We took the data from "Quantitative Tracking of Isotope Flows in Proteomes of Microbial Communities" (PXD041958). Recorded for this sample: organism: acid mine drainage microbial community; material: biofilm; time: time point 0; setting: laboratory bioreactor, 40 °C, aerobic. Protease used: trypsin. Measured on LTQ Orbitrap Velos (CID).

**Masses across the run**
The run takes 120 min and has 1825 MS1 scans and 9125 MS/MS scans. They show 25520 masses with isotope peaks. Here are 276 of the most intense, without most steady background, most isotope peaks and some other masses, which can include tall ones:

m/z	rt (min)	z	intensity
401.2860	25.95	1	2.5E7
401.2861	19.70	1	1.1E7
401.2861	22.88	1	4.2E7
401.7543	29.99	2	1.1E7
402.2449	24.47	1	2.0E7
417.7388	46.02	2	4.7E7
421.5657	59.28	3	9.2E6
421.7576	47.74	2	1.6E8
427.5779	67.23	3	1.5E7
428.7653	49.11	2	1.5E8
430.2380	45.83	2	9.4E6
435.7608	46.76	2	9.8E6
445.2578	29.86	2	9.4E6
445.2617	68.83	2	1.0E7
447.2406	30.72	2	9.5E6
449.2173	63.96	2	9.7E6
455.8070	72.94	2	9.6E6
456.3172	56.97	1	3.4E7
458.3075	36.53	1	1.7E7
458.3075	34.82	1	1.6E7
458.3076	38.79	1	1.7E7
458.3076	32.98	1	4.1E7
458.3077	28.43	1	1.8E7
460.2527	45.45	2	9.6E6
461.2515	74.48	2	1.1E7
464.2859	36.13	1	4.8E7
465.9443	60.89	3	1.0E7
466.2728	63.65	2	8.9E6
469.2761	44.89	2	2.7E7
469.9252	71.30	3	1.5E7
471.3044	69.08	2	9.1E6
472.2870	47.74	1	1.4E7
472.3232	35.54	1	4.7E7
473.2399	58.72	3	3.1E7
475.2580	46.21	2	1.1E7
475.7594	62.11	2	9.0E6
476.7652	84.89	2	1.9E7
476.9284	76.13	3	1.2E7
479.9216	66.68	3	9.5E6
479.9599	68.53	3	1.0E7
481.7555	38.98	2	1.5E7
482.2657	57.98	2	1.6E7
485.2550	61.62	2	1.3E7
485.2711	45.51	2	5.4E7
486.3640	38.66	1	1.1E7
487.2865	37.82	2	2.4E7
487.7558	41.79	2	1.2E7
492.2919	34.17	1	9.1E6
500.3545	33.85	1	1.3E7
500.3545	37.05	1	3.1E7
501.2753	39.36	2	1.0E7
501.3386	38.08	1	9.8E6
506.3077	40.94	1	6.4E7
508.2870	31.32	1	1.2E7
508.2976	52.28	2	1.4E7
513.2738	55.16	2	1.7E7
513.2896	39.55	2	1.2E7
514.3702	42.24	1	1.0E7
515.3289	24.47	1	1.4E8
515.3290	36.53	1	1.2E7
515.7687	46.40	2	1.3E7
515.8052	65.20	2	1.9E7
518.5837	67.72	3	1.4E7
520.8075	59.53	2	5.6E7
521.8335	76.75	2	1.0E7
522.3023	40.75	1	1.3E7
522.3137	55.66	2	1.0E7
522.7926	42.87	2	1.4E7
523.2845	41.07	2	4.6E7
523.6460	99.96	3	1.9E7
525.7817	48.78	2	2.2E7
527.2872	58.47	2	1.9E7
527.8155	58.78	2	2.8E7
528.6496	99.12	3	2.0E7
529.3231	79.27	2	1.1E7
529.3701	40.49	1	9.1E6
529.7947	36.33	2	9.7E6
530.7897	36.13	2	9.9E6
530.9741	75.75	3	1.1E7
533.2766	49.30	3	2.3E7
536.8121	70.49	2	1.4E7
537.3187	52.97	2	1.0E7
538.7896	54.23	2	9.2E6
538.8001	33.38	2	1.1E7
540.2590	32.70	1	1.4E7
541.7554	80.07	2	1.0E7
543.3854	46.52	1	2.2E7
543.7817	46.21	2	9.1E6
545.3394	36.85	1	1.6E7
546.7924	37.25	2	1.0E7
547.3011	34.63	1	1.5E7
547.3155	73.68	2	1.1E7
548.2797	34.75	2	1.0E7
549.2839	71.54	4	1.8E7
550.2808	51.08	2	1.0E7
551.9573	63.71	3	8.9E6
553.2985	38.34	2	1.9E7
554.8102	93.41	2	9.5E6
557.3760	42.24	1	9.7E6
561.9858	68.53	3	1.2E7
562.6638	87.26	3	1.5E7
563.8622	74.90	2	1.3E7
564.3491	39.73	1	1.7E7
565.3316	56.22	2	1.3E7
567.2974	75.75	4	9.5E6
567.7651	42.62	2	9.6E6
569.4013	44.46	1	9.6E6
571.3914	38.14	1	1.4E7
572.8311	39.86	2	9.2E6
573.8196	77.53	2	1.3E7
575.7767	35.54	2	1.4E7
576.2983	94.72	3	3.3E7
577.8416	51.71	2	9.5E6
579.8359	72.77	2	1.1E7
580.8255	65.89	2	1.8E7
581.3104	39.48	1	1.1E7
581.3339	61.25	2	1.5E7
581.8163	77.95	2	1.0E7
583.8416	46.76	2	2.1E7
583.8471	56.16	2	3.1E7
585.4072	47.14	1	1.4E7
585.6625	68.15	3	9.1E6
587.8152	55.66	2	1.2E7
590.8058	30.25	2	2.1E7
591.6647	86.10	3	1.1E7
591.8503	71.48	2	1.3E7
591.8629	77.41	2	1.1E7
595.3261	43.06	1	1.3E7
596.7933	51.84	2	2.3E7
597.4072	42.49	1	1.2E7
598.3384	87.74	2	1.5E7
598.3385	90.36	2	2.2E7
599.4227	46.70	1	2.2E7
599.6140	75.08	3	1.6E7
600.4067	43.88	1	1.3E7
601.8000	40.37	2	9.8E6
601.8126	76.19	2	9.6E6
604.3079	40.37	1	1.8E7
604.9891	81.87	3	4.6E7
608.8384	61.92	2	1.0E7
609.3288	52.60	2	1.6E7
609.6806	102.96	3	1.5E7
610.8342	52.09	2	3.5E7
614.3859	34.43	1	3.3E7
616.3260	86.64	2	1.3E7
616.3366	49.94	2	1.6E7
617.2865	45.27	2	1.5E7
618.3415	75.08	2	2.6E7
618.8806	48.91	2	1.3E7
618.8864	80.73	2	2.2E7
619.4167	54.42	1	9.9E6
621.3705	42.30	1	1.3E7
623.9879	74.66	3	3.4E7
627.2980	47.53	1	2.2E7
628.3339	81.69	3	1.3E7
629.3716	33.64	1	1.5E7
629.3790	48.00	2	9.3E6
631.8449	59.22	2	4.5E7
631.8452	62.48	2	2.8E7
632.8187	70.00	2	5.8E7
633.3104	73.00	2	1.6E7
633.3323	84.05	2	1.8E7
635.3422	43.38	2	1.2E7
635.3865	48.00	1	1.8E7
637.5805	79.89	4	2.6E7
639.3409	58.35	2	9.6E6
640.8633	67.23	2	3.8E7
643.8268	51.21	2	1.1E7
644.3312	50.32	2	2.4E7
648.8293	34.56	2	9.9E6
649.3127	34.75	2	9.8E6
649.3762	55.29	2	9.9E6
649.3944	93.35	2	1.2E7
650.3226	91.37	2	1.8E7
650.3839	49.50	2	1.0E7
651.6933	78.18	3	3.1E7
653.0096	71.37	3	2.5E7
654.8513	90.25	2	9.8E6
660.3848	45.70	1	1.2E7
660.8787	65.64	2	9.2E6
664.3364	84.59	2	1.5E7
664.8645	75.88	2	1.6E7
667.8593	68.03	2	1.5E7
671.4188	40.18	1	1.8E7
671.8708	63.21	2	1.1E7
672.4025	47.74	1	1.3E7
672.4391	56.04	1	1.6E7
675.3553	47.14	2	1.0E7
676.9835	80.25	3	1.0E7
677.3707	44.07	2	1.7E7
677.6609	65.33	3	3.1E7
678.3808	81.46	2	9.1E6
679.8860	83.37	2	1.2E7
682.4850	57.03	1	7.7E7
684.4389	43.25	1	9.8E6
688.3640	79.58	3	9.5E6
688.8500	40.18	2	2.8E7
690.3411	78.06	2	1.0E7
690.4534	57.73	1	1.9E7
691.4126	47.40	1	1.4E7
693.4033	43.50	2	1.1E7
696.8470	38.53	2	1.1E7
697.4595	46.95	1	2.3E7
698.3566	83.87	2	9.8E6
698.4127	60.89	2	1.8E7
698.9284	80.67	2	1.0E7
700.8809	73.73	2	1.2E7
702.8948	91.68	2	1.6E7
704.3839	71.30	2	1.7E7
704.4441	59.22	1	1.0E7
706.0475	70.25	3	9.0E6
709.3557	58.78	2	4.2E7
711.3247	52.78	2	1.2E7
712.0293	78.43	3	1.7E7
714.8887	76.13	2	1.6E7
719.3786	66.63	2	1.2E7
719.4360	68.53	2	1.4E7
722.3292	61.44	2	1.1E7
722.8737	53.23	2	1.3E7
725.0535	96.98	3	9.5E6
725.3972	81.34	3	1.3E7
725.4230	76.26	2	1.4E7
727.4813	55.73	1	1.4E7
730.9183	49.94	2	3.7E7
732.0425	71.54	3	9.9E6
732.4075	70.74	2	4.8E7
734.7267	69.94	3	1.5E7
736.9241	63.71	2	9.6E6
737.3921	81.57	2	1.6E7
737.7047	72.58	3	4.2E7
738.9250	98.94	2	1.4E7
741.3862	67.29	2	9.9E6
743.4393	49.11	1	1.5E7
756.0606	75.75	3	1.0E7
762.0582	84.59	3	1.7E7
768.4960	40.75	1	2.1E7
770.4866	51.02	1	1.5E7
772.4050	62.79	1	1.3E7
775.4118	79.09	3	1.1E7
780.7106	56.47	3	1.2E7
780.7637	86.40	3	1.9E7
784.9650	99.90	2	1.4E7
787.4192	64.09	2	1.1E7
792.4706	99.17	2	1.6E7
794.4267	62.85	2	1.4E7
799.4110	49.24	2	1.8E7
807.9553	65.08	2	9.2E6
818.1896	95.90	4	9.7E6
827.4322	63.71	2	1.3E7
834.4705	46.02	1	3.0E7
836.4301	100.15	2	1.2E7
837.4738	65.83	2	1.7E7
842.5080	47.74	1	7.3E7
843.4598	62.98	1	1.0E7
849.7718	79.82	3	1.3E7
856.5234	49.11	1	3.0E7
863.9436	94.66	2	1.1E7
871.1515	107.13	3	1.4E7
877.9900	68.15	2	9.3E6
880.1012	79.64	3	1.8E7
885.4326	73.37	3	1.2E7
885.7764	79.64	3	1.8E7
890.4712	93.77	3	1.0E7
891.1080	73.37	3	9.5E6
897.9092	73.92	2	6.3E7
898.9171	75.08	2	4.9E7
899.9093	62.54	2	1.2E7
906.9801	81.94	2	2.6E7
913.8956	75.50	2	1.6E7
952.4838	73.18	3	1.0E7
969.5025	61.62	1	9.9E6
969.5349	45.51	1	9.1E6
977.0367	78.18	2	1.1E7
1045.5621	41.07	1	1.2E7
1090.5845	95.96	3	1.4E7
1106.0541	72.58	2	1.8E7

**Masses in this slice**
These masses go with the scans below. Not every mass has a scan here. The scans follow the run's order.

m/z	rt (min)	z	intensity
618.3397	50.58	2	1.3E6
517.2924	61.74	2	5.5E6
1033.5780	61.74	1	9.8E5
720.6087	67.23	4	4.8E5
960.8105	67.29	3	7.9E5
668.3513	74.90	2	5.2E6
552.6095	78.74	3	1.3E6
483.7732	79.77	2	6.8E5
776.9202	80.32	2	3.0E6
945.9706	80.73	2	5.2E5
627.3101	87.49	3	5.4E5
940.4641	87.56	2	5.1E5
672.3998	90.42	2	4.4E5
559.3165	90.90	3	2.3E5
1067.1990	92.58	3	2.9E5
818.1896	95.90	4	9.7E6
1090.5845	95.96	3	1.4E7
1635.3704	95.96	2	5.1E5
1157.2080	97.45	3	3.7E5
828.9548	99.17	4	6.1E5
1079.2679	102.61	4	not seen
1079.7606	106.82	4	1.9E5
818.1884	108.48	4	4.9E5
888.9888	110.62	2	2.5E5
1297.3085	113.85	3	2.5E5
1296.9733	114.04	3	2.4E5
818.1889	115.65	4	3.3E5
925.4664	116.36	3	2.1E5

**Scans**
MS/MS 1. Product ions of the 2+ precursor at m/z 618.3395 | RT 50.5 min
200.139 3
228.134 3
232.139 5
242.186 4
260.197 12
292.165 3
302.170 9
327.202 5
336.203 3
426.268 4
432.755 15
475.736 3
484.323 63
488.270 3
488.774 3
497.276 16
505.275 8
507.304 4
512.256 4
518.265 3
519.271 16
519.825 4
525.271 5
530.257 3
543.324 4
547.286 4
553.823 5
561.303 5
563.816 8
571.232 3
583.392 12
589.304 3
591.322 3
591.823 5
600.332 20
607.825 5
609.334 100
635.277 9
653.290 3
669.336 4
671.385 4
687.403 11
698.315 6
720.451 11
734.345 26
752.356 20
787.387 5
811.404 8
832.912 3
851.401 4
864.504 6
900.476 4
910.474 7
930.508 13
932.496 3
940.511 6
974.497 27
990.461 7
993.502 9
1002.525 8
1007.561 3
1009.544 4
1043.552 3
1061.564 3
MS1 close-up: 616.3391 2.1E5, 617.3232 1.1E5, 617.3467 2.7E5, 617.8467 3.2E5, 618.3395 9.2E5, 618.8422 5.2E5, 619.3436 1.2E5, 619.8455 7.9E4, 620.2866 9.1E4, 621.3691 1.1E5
Top hit: EIEGSHVPVLR [very strong, 98%]
Assigned peaks: 484.323: y4, 583.392: y5, 720.451: y6, 864.504: y8, 432.755: y8 2+, 497.276: y9 2+, 553.823: y10 2+, 653.290: b6, 752.356: b7, 1061.564: b10, 488.270: y9-H2O 2+, 635.277: b6-H2O, 734.345: b7-H2O, 1043.552: b10-H2O, 609.334: parent-H2O 2+, 488.774: y9-H2O 2+ M+1

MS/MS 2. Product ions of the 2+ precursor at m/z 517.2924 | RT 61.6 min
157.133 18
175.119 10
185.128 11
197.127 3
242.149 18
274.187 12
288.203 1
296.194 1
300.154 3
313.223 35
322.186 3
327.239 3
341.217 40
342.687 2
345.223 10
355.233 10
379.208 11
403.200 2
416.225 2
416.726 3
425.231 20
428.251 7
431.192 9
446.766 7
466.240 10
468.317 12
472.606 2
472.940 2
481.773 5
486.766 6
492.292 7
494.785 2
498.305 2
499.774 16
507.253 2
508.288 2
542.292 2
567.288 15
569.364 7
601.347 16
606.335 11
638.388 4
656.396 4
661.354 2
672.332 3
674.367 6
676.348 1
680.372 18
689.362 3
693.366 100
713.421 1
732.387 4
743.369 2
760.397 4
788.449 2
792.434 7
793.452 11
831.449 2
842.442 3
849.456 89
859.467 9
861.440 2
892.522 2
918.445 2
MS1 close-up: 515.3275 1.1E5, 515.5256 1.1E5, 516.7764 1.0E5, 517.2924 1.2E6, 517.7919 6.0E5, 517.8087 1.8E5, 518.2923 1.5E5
Top hit: AIGVSNFAVR [very strong, 99%]
Assigned peaks: 175.119: y1, 274.187: y2, 345.223: y3, 492.292: y4, 606.335: y5, 693.366: y6, 792.434: y7, 849.456: y8, 425.231: y8 2+, 481.773: y9 2+, 185.128: b2, 242.149: b3, 341.217: b4, 428.251: b5, 542.292: b6, 689.362: b7, 760.397: b8, 859.467: b9, 831.449: y8-H2O, 416.225: y8-H2O 2+, 672.332: b7-NH3, 743.369: b8-NH3, 842.442: b9-NH3, 157.133: a2, 313.223: a4, 508.288: parent-H2O 2+

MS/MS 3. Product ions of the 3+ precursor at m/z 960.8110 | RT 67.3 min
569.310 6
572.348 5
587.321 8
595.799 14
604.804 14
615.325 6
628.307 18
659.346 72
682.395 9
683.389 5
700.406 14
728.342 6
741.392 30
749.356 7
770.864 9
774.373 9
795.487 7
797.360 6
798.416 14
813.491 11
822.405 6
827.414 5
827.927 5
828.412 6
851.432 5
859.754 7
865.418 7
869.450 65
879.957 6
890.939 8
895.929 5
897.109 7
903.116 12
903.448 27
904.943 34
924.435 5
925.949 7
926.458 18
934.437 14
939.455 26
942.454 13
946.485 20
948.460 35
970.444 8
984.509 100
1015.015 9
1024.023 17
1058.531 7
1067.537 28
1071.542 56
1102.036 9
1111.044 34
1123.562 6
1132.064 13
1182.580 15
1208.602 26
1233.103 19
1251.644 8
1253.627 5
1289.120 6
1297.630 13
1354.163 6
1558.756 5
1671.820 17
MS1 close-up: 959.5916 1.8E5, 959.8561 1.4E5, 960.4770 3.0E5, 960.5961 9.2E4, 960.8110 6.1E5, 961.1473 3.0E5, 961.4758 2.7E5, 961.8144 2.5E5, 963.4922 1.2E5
Top hit: TALETTESHPLNYTIHSPLDGQVAER with an M+1 precursor [very strong, 99%]
Assigned peaks: 659.346: y6, 774.373: y7, 984.509: y9, 1071.542: y10, 1208.602: y11, 604.804: y11 2+, 1024.023: y18 2+, 1067.537: y19 2+, 1132.064: y20 2+, 1182.580: y21 2+, 1233.103: y22 2+, 1297.630: y23 2+, 865.418: y23 3+, 1354.163: y24 2+, 903.116: y24 3+, 970.444: b9, 1671.820: b15, 904.943: b16 2+, 948.460: b17 2+, 1111.044: b20 2+, 869.450: y8-H2O, 595.799: y11-H2O 2+, 946.485: y17-H2O 2+, 1015.015: y18-H2O 2+, 1058.531: y19-H2O 2+, 1289.120: y23-NH3 2+, 728.342: b7-H2O, 770.864: b14-H2O 2+, 827.414: b15-H2O 2+, 939.455: b17-H2O 2+, 1102.036: b20-H2O 2+, 942.454: a9, 903.448: y24 3+ M+1

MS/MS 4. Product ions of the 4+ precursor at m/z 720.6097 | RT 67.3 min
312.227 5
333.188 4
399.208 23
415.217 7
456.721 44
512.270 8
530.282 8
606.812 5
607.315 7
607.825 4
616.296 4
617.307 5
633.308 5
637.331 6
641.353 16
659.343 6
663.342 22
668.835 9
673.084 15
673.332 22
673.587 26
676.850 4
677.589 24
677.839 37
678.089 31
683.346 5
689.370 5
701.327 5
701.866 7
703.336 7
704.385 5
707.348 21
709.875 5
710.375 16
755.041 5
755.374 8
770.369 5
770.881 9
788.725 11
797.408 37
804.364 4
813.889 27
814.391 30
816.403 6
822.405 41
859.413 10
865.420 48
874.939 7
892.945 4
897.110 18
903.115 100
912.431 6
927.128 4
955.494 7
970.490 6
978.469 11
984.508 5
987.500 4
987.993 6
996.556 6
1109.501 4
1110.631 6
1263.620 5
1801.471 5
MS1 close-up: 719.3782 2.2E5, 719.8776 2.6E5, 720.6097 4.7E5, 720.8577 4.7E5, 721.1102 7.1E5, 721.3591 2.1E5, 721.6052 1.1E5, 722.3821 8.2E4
Top hit: TALETTESHPLNYTIHSPLDGQVAER [weak, 40%]; another sequence or form [weak, 60%]
Assigned peaks: 659.343: y6, 984.508: y9, 955.494: y17 2+, 637.331: y17 3+, 755.041: y20 3+, 788.725: y21 3+, 822.405: y22 3+, 865.420: y23 3+, 903.115: y24 3+, 677.589: y24 4+, 415.217: b4, 617.307: b6, 859.413: b24 3+, 987.993: b18-H2O 2+, 677.839: y24 4+ M+1, 678.089: y24 4+ M+2, 755.374: y20 3+ M+1

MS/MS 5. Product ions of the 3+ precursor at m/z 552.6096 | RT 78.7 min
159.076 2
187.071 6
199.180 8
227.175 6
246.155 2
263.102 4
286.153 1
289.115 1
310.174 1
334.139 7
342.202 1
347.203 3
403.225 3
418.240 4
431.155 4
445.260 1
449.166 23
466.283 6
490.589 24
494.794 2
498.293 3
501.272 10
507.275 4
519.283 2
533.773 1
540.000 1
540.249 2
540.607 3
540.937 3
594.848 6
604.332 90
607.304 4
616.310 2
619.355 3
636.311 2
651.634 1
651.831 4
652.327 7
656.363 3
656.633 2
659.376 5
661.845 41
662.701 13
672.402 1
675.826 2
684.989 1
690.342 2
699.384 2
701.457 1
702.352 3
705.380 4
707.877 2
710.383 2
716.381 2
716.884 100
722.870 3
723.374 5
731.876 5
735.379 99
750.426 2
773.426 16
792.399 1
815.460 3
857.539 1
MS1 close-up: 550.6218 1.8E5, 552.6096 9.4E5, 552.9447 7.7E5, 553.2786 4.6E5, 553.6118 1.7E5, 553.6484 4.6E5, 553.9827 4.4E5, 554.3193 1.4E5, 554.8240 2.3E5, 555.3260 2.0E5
Top hit: GEFDPDPLFAAHLAR [moderate, 75%]; another sequence or form [very weak, 25%]
Assigned peaks: 246.155: y2, 498.293: y9 2+, 604.332: y11 2+, 661.845: y12 2+, 735.379: y13 2+, 490.589: y13 3+, 187.071: b2, 334.139: b3, 449.166: b4, 431.155: b4-H2O, 159.076: a2, 263.102: internal FD

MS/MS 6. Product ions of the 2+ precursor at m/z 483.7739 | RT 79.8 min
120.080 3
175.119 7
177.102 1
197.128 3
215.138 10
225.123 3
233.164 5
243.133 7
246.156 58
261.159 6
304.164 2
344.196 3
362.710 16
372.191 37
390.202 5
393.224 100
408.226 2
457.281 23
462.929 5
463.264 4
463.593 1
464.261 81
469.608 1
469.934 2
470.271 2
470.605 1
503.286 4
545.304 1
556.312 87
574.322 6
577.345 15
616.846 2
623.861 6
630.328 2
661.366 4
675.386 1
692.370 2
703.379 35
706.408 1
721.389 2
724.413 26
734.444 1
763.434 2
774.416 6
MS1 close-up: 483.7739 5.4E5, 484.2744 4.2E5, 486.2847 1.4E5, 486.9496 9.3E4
Top hit: EIFLAFAR [very strong, 99%]
Assigned peaks: 175.119: y1, 246.156: y2, 393.224: y3, 464.261: y4, 577.345: y5, 724.413: y6, 362.710: y6 2+, 243.133: b2, 390.202: b3, 503.286: b4, 574.322: b5, 721.389: b6, 225.123: b2-H2O, 372.191: b3-H2O, 556.312: b5-H2O, 703.379: b6-H2O, 774.416: b7-H2O, 215.138: a2, 233.164: internal IF-CO, 261.159: internal IF, 120.080: immonium F

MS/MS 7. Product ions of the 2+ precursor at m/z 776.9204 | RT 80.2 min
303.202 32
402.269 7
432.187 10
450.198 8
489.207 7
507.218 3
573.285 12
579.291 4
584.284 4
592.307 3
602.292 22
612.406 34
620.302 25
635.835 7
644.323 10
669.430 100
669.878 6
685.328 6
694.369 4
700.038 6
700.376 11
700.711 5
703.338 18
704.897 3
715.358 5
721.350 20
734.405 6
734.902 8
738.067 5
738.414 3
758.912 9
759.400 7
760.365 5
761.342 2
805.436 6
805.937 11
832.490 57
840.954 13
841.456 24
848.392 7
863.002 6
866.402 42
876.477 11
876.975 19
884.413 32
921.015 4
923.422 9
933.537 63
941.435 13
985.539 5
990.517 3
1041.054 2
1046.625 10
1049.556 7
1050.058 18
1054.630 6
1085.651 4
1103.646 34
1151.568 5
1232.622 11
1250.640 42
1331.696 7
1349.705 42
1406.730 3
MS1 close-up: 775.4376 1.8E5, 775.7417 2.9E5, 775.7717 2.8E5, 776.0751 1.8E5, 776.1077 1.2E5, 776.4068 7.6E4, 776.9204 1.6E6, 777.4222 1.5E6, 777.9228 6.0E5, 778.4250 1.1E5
Top hit: SGASFGLTYGPLVVGK [very strong, 99%]
Assigned peaks: 303.202: y3, 402.269: y4, 612.406: y6, 669.430: y7, 832.490: y8, 933.537: y9, 1046.625: y10, 1103.646: y11, 704.897: y14 2+, 450.198: b5, 507.218: b6, 620.302: b7, 721.350: b8, 884.413: b9, 941.435: b10, 1151.568: b12, 1250.640: b13, 1349.705: b14, 1406.730: b15, 432.187: b5-H2O, 489.207: b6-H2O, 602.292: b7-H2O, 703.338: b8-H2O, 866.402: b9-H2O, 923.422: b10-H2O, 1232.622: b13-H2O, 1331.696: b14-H2O, 592.307: a7

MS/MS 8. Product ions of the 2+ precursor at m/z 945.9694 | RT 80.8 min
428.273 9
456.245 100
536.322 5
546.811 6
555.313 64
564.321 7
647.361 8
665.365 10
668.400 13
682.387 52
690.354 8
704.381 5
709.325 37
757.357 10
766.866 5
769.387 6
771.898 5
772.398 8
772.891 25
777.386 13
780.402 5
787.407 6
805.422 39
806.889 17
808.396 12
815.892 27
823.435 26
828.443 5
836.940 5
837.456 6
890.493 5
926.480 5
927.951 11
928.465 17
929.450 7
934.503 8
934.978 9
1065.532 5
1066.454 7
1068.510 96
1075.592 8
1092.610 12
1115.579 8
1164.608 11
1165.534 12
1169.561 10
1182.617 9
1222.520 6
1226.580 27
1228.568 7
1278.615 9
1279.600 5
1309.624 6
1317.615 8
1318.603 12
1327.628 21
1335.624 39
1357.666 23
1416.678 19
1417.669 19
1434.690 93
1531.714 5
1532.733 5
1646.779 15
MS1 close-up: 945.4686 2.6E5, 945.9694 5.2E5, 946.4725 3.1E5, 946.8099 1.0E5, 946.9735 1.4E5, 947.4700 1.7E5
Top hit: GFQSINESDMLLVPDPK with an M+1 precursor [moderate, 70%]; another sequence or form [very weak, 30%]
Assigned peaks: 456.245: y4, 555.313: y5, 668.400: y6, 1357.666: y12, 1335.624: b12, 1434.690: b13, 1646.779: b15, 1317.615: b12-H2O, 1318.603: b12-NH3, 1416.678: b13-H2O, 1417.669: b13-NH3

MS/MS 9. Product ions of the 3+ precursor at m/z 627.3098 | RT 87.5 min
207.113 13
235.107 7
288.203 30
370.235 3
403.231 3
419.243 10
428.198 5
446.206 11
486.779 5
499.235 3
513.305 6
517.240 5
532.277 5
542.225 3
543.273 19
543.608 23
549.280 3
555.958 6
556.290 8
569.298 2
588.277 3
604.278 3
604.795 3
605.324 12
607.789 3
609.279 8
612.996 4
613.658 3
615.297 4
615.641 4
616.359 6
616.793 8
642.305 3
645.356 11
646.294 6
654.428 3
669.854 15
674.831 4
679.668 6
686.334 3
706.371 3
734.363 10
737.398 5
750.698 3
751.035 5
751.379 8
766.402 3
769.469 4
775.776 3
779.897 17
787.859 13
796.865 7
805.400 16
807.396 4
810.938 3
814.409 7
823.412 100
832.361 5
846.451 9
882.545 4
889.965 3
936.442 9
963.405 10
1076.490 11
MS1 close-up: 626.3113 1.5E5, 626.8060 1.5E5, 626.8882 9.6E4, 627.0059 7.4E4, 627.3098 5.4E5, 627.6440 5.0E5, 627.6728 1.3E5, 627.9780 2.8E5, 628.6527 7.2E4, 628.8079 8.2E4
Top hit: SFSGYGGLSHQ[Deamidated]ILEDLR [strong, 90%]
Assigned peaks: 288.203: y2, 403.231: y3, 532.277: y4, 645.356: y5, 556.290: y9 2+, 669.854: y12 2+, 751.379: y13 2+, 779.897: y14 2+, 823.412: y15 2+, 549.280: y15 3+, 235.107: b2, 542.225: b5, 674.831: b13 2+, 796.865: b15 2+, 814.409: y15-H2O 2+, 609.279: b12-H2O 2+, 787.859: b15-H2O 2+, 207.113: a2

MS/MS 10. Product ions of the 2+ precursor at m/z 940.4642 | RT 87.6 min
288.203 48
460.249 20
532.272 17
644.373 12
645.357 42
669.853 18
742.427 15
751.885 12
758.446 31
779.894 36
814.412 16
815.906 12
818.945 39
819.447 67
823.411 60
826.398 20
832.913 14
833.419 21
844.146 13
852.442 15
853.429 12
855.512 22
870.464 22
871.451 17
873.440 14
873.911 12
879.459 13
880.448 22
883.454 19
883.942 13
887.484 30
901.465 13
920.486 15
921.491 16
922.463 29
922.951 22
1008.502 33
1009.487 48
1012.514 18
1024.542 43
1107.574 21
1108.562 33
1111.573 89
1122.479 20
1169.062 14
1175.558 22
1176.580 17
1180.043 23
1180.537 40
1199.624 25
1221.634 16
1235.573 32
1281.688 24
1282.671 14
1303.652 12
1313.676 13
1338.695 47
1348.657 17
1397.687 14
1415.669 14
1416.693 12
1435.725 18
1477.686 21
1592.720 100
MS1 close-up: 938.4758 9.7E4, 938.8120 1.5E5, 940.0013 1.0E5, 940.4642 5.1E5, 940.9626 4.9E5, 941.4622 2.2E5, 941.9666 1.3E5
Same neutral mass as scan 9, at another charge and at about the same time. The peaks in common include scan 9's y2, y4, y5, y12 2+, y14 2+ and y15 2+.
Top hit: SFSGYGGLSHQ[Deamidated]ILEDLR [very strong, 99%]
Assigned peaks: 288.203: y2, 532.272: y4, 645.357: y5, 758.446: y6, 887.484: y7, 1024.542: y8, 1111.573: y9, 1281.688: y11, 1338.695: y12, 669.853: y12 2+, 779.894: y14 2+, 823.411: y15 2+, 1122.479: b11, 1235.573: b12, 1348.657: b13, 1477.686: b14, 1592.720: b15, 870.464: y7-NH3, 814.412: y15-H2O 2+

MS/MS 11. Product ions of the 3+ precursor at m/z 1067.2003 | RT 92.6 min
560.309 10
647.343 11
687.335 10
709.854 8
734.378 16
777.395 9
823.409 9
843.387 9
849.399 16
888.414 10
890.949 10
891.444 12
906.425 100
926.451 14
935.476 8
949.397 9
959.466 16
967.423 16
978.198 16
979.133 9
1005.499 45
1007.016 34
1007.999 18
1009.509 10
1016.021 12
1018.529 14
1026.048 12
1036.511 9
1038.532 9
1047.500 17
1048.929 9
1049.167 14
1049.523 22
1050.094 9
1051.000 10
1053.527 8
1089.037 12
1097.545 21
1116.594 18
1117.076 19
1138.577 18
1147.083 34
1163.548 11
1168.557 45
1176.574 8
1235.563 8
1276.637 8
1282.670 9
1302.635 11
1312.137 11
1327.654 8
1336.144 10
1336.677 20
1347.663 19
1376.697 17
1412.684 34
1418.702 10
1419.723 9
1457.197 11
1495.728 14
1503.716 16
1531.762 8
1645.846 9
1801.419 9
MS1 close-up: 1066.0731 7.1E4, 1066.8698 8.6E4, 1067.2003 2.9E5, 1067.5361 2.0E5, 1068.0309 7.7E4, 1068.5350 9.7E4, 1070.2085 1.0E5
Top hit: not identified

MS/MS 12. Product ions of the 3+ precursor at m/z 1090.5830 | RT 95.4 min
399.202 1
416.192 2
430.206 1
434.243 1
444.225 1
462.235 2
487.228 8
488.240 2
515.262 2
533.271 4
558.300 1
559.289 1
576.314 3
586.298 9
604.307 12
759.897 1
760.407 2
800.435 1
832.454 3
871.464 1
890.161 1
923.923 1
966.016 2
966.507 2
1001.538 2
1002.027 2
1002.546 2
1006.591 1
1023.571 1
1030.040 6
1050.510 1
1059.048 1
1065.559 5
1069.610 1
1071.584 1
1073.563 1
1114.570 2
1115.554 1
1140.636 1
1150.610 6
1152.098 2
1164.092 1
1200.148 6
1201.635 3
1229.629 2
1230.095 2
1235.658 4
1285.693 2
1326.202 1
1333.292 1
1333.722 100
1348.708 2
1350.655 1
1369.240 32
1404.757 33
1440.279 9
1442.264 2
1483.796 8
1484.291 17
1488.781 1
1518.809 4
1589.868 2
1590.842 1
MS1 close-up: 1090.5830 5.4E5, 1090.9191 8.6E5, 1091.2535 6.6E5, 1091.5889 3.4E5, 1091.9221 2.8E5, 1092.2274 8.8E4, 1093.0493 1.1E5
Top hit: FGVSAAAPVAVVAAGAGAAAAAPAEEKTEFDVILK [strong, 90%]
Assigned peaks: 1518.809: y13, 759.897: y13 2+, 1589.868: y14, 966.016: y19 2+, 1001.538: y20 2+, 1030.040: y21 2+, 1065.559: y22 2+, 1150.610: y24 2+, 1200.148: y25 2+, 1235.658: y26 2+, 1333.722: y28 2+, 1369.240: y29 2+, 1404.757: y30 2+, 1440.279: y31 2+, 1483.796: y32 2+, 462.235: b5, 533.271: b6, 604.307: b7, 800.435: b9, 871.464: b10, 1069.610: b12, 1140.636: b13, 444.225: b5-H2O, 515.262: b6-H2O, 586.298: b7-H2O, 434.243: a5, 576.314: a7, 1484.291: y32 2+ M+1

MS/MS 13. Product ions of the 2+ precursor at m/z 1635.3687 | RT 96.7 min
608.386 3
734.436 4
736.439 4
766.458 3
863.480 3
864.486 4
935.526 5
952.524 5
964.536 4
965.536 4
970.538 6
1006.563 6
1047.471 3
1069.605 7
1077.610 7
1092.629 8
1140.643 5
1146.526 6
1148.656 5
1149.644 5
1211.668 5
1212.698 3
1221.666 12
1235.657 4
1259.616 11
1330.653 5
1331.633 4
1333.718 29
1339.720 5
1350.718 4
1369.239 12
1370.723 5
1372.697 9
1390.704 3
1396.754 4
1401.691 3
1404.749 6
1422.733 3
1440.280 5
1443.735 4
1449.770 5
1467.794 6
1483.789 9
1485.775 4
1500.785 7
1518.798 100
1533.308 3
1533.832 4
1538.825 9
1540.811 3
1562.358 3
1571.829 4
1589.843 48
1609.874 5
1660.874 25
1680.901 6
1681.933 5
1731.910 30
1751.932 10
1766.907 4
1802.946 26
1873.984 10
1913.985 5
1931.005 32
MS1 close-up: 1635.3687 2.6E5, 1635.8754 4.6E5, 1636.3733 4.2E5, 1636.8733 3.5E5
Same neutral mass as scan 12, at another charge. Recurring here: that scan's y13, y14, y26 2+, y28 2+, y29 2+, y30 2+, y31 2+ and y32 2+.
Top hit: FGVSAAAPVAVVAAGAGAAAAAPAEEKTEFDVILK [very strong, 99%]
Assigned peaks: 734.436: y6, 863.480: y7, 964.536: y8, 1092.629: y9, 1221.666: y10, 1350.718: y11, 1518.798: y13, 1589.843: y14, 1660.874: y15, 1731.910: y16, 1802.946: y17, 1873.984: y18, 1931.005: y19, 1235.657: y26 2+, 1333.718: y28 2+, 1369.239: y29 2+, 1404.749: y30 2+, 1440.280: y31 2+, 1483.789: y32 2+, 1533.308: y33 2+, 970.538: b11, 1069.605: b12, 1140.643: b13, 1211.668: b14, 1339.720: b16, 1396.754: b17, 1467.794: b18, 1538.825: b19, 1609.874: b20, 1680.901: b21, 1751.932: b22, 1500.785: y13-H2O, 1571.829: y14-H2O, 1913.985: y19-NH3, 952.524: b11-H2O, 1449.770: b18-H2O, 1390.704: b31-H2O 2+, 965.536: y8 M+1

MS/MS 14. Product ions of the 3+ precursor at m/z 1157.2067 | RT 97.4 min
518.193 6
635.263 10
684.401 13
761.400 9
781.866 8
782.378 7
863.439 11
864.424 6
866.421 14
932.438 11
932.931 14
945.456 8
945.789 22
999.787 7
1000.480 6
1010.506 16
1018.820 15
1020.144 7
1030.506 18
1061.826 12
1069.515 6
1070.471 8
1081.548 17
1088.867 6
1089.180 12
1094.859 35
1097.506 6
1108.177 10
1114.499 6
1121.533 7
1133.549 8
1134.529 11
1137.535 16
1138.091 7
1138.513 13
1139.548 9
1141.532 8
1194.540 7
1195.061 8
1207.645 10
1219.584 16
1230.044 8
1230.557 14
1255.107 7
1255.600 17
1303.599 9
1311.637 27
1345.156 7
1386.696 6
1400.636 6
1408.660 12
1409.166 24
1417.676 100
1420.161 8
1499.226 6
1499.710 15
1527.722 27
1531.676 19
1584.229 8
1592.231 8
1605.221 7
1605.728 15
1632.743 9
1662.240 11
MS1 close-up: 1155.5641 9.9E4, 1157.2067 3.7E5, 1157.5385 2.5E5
Top hit: ADVEGYPDIAGVFRDTAEGETGHAFGHFDFLK with an M+1 precursor [very strong, 99%]
Assigned peaks: 863.439: y7, 1010.506: y8, 1081.548: y9, 781.866: y14 2+, 932.438: y17 2+, 1141.532: y20 2+, 1219.584: y22 2+, 1255.107: y23 2+, 1311.637: y24 2+, 1417.676: y26 2+, 1499.226: y27 2+, 1527.722: y28 2+, 1592.231: y29 2+, 1061.826: y29 3+, 1094.859: y30 3+, 635.263: b6, 1605.728: b15, 1097.506: b21 2+, 1194.540: b23 2+, 1230.044: b24 2+, 1303.599: b25 2+, 1400.636: b27 2+, 1531.676: b29 2+, 1605.221: b30 2+, 1408.660: y26-H2O 2+, 1409.166: y26-NH3 2+, 1632.743: y30-H2O 2+, 1070.471: b11-H2O, 1255.600: y23 2+ M+1

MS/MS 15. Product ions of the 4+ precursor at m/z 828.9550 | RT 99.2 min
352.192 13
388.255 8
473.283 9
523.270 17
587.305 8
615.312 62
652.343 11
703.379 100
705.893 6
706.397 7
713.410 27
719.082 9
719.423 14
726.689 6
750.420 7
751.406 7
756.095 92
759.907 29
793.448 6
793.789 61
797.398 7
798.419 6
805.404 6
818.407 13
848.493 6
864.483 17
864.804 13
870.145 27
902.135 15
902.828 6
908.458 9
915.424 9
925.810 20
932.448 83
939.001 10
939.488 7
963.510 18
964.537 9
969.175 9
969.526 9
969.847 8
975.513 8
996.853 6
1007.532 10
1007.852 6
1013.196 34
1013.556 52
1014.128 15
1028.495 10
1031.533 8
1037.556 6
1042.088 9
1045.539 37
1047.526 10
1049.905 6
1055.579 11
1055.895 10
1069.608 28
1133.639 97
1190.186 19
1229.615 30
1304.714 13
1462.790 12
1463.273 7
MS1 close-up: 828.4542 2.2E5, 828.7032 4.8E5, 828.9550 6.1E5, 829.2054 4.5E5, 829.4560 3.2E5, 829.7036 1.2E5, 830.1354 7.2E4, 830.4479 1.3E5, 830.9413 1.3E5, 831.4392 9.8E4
Top hit: IALLDLALEIKKPEFDTNLQINDPSMIQK with an M+2 precursor [strong, 90%]
Assigned peaks: 388.255: y3, 703.379: y6, 352.192: y6 2+, 818.407: y7, 932.448: y8, 1045.539: y9, 523.270: y9 2+, 587.305: y10 2+, 1069.608: b19 2+, 713.410: b19 3+, 1133.639: b20 2+, 756.095: b20 3+, 1190.186: b21 2+, 793.789: b21 3+, 1304.714: b23 2+, 870.145: b23 3+, 915.424: y8-NH3

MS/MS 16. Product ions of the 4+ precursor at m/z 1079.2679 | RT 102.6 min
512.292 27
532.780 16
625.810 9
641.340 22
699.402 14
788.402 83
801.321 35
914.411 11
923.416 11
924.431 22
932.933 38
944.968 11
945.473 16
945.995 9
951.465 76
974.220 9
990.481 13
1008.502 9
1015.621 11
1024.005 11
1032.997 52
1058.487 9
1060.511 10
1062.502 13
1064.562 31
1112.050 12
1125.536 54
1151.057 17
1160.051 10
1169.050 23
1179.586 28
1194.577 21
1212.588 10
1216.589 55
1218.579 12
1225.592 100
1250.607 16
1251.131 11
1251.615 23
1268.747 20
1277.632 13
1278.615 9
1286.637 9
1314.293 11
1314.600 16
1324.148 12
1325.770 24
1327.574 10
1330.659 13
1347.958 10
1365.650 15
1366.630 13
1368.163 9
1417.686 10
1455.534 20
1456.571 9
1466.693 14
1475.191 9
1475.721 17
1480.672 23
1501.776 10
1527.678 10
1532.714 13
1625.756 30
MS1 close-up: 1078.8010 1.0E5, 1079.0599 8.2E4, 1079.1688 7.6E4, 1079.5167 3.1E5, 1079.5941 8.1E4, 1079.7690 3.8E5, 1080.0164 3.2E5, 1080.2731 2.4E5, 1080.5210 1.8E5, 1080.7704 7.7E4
Top hit: FFEDRVESSTESLQSALSHVSLPSTVDDADLYFEHTVR [very strong, 99%]
Assigned peaks: 512.292: y4, 641.340: y5, 788.402: y6, 951.465: y7, 1064.562: y8, 532.780: y8 2+, 1179.586: y9, 1250.607: y10, 625.810: y10 2+, 1365.650: y11, 1480.672: y12, 932.933: y16 2+, 1032.997: y18 2+, 1151.057: y20 2+, 1194.577: y21 2+, 1251.131: y22 2+, 1286.637: y23 2+, 923.416: b7, 1327.574: b11, 1527.678: b13, 1125.536: b20 2+, 1169.050: b21 2+, 1225.592: b22 2+, 1368.163: b25 2+, 1417.686: b26 2+, 945.473: b26 3+, 1475.191: b27 2+, 1532.714: b28 2+, 1625.756: b30 2+, 924.431: y16-NH3 2+, 1024.005: y18-H2O 2+, 1277.632: y23-H2O 2+, 1160.051: b21-H2O 2+, 1216.589: b22-H2O 2+, 1466.693: b27-NH3 2+, 1251.615: y10 M+1

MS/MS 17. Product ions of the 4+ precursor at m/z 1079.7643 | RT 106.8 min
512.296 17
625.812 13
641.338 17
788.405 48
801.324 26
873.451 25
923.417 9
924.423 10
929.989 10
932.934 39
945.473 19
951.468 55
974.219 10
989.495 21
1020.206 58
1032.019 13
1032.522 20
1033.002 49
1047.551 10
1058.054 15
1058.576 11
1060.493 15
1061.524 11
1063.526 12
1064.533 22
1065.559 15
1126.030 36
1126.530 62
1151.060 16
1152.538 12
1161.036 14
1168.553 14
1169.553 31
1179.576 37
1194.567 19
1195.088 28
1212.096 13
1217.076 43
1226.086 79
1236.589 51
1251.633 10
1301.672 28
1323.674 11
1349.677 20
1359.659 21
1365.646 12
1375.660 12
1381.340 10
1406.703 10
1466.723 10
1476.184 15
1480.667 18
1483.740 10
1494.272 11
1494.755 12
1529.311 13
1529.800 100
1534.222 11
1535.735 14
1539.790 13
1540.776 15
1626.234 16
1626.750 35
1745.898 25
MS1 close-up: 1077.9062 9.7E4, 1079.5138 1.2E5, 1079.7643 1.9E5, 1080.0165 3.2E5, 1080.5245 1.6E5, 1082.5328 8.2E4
Top hit: FFEDRVESSTESLQ[Deamidated]SALSHVSLPSTVDDADLYFEHTVR with an M+1 precursor [strong, 90%]
Assigned peaks: 512.296: y4, 641.338: y5, 788.405: y6, 951.468: y7, 1064.533: y8, 1179.576: y9, 625.812: y10 2+, 1365.646: y11, 1480.667: y12, 932.934: y16 2+, 989.495: y17 2+, 1033.002: y18 2+, 1151.060: y20 2+, 1194.567: y21 2+, 1494.755: y27 2+, 923.417: b7, 1126.030: b20 2+, 1169.553: b21 2+, 1226.086: b22 2+, 1626.234: b30 2+, 924.423: y16-NH3 2+, 1161.036: b21-NH3 2+, 1217.076: b22-H2O 2+, 1359.659: b25-H2O 2+, 1466.723: b27-H2O 2+, 1126.530: b20 2+ M+1

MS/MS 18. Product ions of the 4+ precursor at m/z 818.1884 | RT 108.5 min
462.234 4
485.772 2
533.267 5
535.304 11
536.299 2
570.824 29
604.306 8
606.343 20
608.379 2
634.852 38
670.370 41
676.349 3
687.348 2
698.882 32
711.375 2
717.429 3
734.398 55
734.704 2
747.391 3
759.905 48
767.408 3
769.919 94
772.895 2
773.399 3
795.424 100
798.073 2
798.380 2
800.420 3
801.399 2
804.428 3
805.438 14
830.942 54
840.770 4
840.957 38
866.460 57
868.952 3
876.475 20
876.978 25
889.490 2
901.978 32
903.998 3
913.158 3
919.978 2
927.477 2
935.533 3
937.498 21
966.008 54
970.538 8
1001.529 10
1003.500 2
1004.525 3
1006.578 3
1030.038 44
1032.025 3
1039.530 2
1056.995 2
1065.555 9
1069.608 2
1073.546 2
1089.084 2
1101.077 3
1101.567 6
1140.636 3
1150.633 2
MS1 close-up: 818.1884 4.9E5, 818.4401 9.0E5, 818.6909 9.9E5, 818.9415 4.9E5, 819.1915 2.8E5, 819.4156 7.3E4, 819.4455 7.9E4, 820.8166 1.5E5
The same neutral mass as scan 13, in a different charge state, but 12 min later. The peaks in common include scan 13's b11, b12 and b13.
Top hit: FGVSAAAPVAVVAAGAGAAAAAPAEEKTEFDVILK [very strong, 99%]
Assigned peaks: 711.375: y12 2+, 759.905: y13 2+, 795.424: y14 2+, 830.942: y15 2+, 866.460: y16 2+, 901.978: y17 2+, 937.498: y18 2+, 966.008: y19 2+, 1001.529: y20 2+, 1030.038: y21 2+, 1065.555: y22 2+, 1101.077: y23 2+, 767.408: y24 3+, 889.490: y28 3+, 913.158: y29 3+, 462.234: b5, 533.267: b6, 604.306: b7, 800.420: b9, 970.538: b11, 1069.608: b12, 1140.636: b13, 717.429: y6-NH3

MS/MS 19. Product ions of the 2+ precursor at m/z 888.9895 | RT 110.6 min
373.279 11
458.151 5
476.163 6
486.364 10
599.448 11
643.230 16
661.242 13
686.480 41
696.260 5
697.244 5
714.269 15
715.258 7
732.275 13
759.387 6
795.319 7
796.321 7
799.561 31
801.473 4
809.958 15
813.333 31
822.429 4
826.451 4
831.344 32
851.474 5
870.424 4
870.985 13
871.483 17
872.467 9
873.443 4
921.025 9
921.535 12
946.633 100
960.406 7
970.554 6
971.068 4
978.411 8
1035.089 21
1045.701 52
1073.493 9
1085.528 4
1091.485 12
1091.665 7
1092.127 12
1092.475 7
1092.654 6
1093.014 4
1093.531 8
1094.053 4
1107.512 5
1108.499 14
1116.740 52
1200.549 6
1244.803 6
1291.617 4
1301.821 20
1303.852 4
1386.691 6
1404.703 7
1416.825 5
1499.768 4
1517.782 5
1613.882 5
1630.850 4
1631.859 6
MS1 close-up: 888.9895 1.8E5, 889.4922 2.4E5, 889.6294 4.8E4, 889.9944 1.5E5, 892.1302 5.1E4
Top hit: GTSDDGQAVFLSLLLLK [very strong, 99%]
Assigned peaks: 373.279: y3, 486.364: y4, 599.448: y5, 686.480: y6, 799.561: y7, 946.633: y8, 1045.701: y9, 1116.740: y10, 1244.803: y11, 1301.821: y12, 1416.825: y13, 809.958: y15 2+, 476.163: b5, 661.242: b7, 732.275: b8, 831.344: b9, 978.411: b10, 1091.485: b11, 1291.617: b13, 1404.703: b14, 1517.782: b15, 1630.850: b16, 851.474: y16-H2O 2+, 458.151: b5-H2O, 643.230: b7-H2O, 714.269: b8-H2O, 715.258: b8-NH3, 813.333: b9-H2O, 960.406: b10-H2O, 1073.493: b11-H2O, 1386.691: b14-H2O, 1499.768: b15-H2O, 1631.859: b16 M+1

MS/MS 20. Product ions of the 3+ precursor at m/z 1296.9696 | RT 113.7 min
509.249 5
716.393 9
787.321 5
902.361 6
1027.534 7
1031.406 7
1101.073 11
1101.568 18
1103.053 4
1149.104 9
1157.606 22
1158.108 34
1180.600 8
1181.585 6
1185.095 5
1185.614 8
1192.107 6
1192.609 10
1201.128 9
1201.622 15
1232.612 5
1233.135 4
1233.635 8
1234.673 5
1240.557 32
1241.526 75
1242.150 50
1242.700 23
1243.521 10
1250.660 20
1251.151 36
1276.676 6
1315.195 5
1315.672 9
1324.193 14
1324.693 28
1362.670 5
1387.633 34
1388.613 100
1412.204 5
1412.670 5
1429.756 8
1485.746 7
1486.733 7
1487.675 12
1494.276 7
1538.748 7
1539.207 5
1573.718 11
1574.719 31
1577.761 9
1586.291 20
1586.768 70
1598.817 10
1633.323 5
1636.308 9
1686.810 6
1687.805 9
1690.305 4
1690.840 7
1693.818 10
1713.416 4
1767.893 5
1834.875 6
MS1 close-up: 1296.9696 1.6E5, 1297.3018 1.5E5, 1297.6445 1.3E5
Top hit: FLQ[Deamidated]LDVPPSLREDSGLQSAFLSVFPIEDYN[Deamidated]GNYR [weak, 60%]; FLQLDVPPSLREDSGLQSAFLSVFPIEDYN[Deamidated]GNYR with an M+1 precursor [very weak, 25%]; another sequence or form [very weak, 15%]
The extra dalton could be deamidation or an isotope peak.
Assigned peaks (top candidate): 509.249: y4, 902.361: y7, 1031.406: y8, 1388.613: y11, 1487.675: y12, 1574.719: y13, 1687.805: y14, 1834.875: y15, 1586.768: y28 2+, 1636.308: y29 2+, 1693.818: y30 2+, 1598.817: b14, 1101.568: b20 2+, 1158.108: b21 2+, 1201.622: b22 2+, 1251.151: b23 2+, 1324.693: b24 2+, 1429.756: b26 2+, 1494.276: b27 2+, 1633.323: b29 2+, 1690.840: b30 2+, 1577.761: y28-H2O 2+, 1149.104: b21-H2O 2+, 1192.609: b22-H2O 2+, 1242.150: b23-H2O 2+, 1315.672: b24-H2O 2+, 1485.746: b27-NH3 2+

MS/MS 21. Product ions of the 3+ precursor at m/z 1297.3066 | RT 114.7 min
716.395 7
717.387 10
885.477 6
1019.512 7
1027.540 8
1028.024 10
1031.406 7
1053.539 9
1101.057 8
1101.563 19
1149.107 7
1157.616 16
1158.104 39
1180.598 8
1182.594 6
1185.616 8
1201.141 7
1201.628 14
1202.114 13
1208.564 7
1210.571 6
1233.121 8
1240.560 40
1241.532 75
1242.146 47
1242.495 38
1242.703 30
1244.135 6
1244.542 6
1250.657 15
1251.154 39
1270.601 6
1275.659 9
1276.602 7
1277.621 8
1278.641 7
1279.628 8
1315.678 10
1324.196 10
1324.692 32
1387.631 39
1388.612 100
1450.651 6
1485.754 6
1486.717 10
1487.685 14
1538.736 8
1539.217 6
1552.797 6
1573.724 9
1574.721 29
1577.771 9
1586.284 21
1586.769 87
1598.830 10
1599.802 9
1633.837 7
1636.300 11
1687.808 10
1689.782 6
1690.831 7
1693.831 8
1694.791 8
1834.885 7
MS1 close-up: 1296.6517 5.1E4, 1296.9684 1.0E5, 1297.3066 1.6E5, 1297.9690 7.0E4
Top hit: FLQLDVPPSLREDSGLQSAFLSVFPIEDYN[Deamidated]GNYR with an M+2 precursor [moderate, 80%]; FLQLDVPPSLREDSGLQSAFLSVFPIEDYNGN[Deamidated]YR with an M+2 precursor [very weak, 10%]
Assigned peaks (top candidate): 1031.406: y8, 1241.532: y10, 1388.612: y11, 1487.685: y12, 1574.721: y13, 1687.808: y14, 1834.885: y15, 1586.769: y28 2+, 1636.300: y29 2+, 1693.831: y30 2+, 716.395: b6, 1027.540: b19 2+, 1101.057: b20 2+, 1157.616: b21 2+, 1201.141: b22 2+, 1250.657: b23 2+, 1324.196: b24 2+, 1577.771: y28-H2O 2+, 1149.107: b21-NH3 2+, 1242.146: b23-NH3 2+, 1315.678: b24-NH3 2+, 1101.563: b20 2+ M+1, 1251.154: b23 2+ M+1, 1324.692: b24 2+ M+1

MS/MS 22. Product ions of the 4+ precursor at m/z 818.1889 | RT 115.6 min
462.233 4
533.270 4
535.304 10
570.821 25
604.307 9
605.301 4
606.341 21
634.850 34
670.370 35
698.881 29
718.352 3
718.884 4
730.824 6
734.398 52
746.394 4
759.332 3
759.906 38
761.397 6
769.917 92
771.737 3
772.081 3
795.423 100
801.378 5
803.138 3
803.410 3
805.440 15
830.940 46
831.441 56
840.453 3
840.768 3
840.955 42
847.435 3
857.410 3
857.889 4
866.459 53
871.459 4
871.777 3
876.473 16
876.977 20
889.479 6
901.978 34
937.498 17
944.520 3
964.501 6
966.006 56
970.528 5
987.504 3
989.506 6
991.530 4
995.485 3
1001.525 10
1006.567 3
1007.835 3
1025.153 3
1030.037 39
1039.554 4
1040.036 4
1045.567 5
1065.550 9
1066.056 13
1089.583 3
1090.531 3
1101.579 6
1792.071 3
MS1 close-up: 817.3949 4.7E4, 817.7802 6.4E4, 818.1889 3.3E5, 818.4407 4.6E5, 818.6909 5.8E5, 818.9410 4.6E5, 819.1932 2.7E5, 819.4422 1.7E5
The same neutral mass as scan 12, at another charge, but 20 min later. Shared peaks include scan 12's b6, b7, b10, y13 2+, y19 2+, y20 2+, y21 2+ and y22 2+.
Top hit: FGVSAAAPVAVVAAGAGAAAAAPAEEKTEFDVILK [strong, 90%]
Assigned peaks: 759.906: y13 2+, 795.423: y14 2+, 830.940: y15 2+, 866.459: y16 2+, 901.978: y17 2+, 937.498: y18 2+, 966.006: y19 2+, 1001.525: y20 2+, 1030.037: y21 2+, 1065.550: y22 2+, 889.479: y28 3+, 462.233: b5, 533.270: b6, 604.307: b7, 871.459: b10, 970.528: b11, 831.441: y15 2+ M+1, 1066.056: y22 2+ M+1

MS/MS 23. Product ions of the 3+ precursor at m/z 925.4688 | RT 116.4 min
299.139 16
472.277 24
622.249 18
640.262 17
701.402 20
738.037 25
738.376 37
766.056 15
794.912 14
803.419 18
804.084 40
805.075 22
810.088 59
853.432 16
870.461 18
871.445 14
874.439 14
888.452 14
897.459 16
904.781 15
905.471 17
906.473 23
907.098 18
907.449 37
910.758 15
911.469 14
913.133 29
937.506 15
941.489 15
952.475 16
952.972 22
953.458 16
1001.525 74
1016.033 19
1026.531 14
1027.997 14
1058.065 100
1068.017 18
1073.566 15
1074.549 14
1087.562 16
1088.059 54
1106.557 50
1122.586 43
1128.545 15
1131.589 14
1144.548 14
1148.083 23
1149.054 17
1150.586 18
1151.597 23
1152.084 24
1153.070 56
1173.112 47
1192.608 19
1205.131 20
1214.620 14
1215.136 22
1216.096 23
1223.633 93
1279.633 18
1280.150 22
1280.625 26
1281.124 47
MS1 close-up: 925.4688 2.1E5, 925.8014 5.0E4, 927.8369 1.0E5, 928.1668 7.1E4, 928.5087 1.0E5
Top hit: unidentified

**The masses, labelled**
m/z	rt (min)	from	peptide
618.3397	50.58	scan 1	EIEGSHVPVLR
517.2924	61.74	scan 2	AIGVSNFAVR
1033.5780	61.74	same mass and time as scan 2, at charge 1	AIGVSNFAVR
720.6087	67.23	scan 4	TALETTESHPLNYTIHSPLDGQVAER (only a guess)
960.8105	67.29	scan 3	TALETTESHPLNYTIHSPLDGQVAER with an M+1 precursor
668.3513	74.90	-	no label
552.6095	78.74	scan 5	GEFDPDPLFAAHLAR (uncertain)
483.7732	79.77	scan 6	EIFLAFAR
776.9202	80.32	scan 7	SGASFGLTYGPLVVGK
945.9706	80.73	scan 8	GFQSINESDMLLVPDPK with an M+1 precursor (uncertain)
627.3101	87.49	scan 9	SFSGYGGLSHQ[Deamidated]ILEDLR
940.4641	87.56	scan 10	SFSGYGGLSHQ[Deamidated]ILEDLR
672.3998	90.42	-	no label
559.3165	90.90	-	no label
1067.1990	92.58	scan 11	no label
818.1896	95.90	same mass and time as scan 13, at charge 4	FGVSAAAPVAVVAAGAGAAAAAPAEEKTEFDVILK
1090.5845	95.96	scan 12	FGVSAAAPVAVVAAGAGAAAAAPAEEKTEFDVILK
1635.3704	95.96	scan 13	FGVSAAAPVAVVAAGAGAAAAAPAEEKTEFDVILK
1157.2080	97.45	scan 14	ADVEGYPDIAGVFRDTAEGETGHAFGHFDFLK with an M+1 precursor
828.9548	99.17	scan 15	IALLDLALEIKKPEFDTNLQINDPSMIQK with an M+2 precursor
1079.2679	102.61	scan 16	FFEDRVESSTESLQSALSHVSLPSTVDDADLYFEHTVR
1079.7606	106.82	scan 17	FFEDRVESSTESLQ[Deamidated]SALSHVSLPSTVDDADLYFEHTVR with an M+1 precursor
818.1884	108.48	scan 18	FGVSAAAPVAVVAAGAGAAAAAPAEEKTEFDVILK
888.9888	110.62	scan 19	GTSDDGQAVFLSLLLLK
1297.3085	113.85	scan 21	FLQLDVPPSLREDSGLQSAFLSVFPIEDYN[Deamidated]GNYR with an M+2 precursor (uncertain)
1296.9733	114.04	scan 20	FLQ[Deamidated]LDVPPSLREDSGLQSAFLSVFPIEDYN[Deamidated]GNYR (uncertain)
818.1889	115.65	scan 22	FGVSAAAPVAVVAAGAGAAAAAPAEEKTEFDVILK
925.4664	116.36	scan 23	no label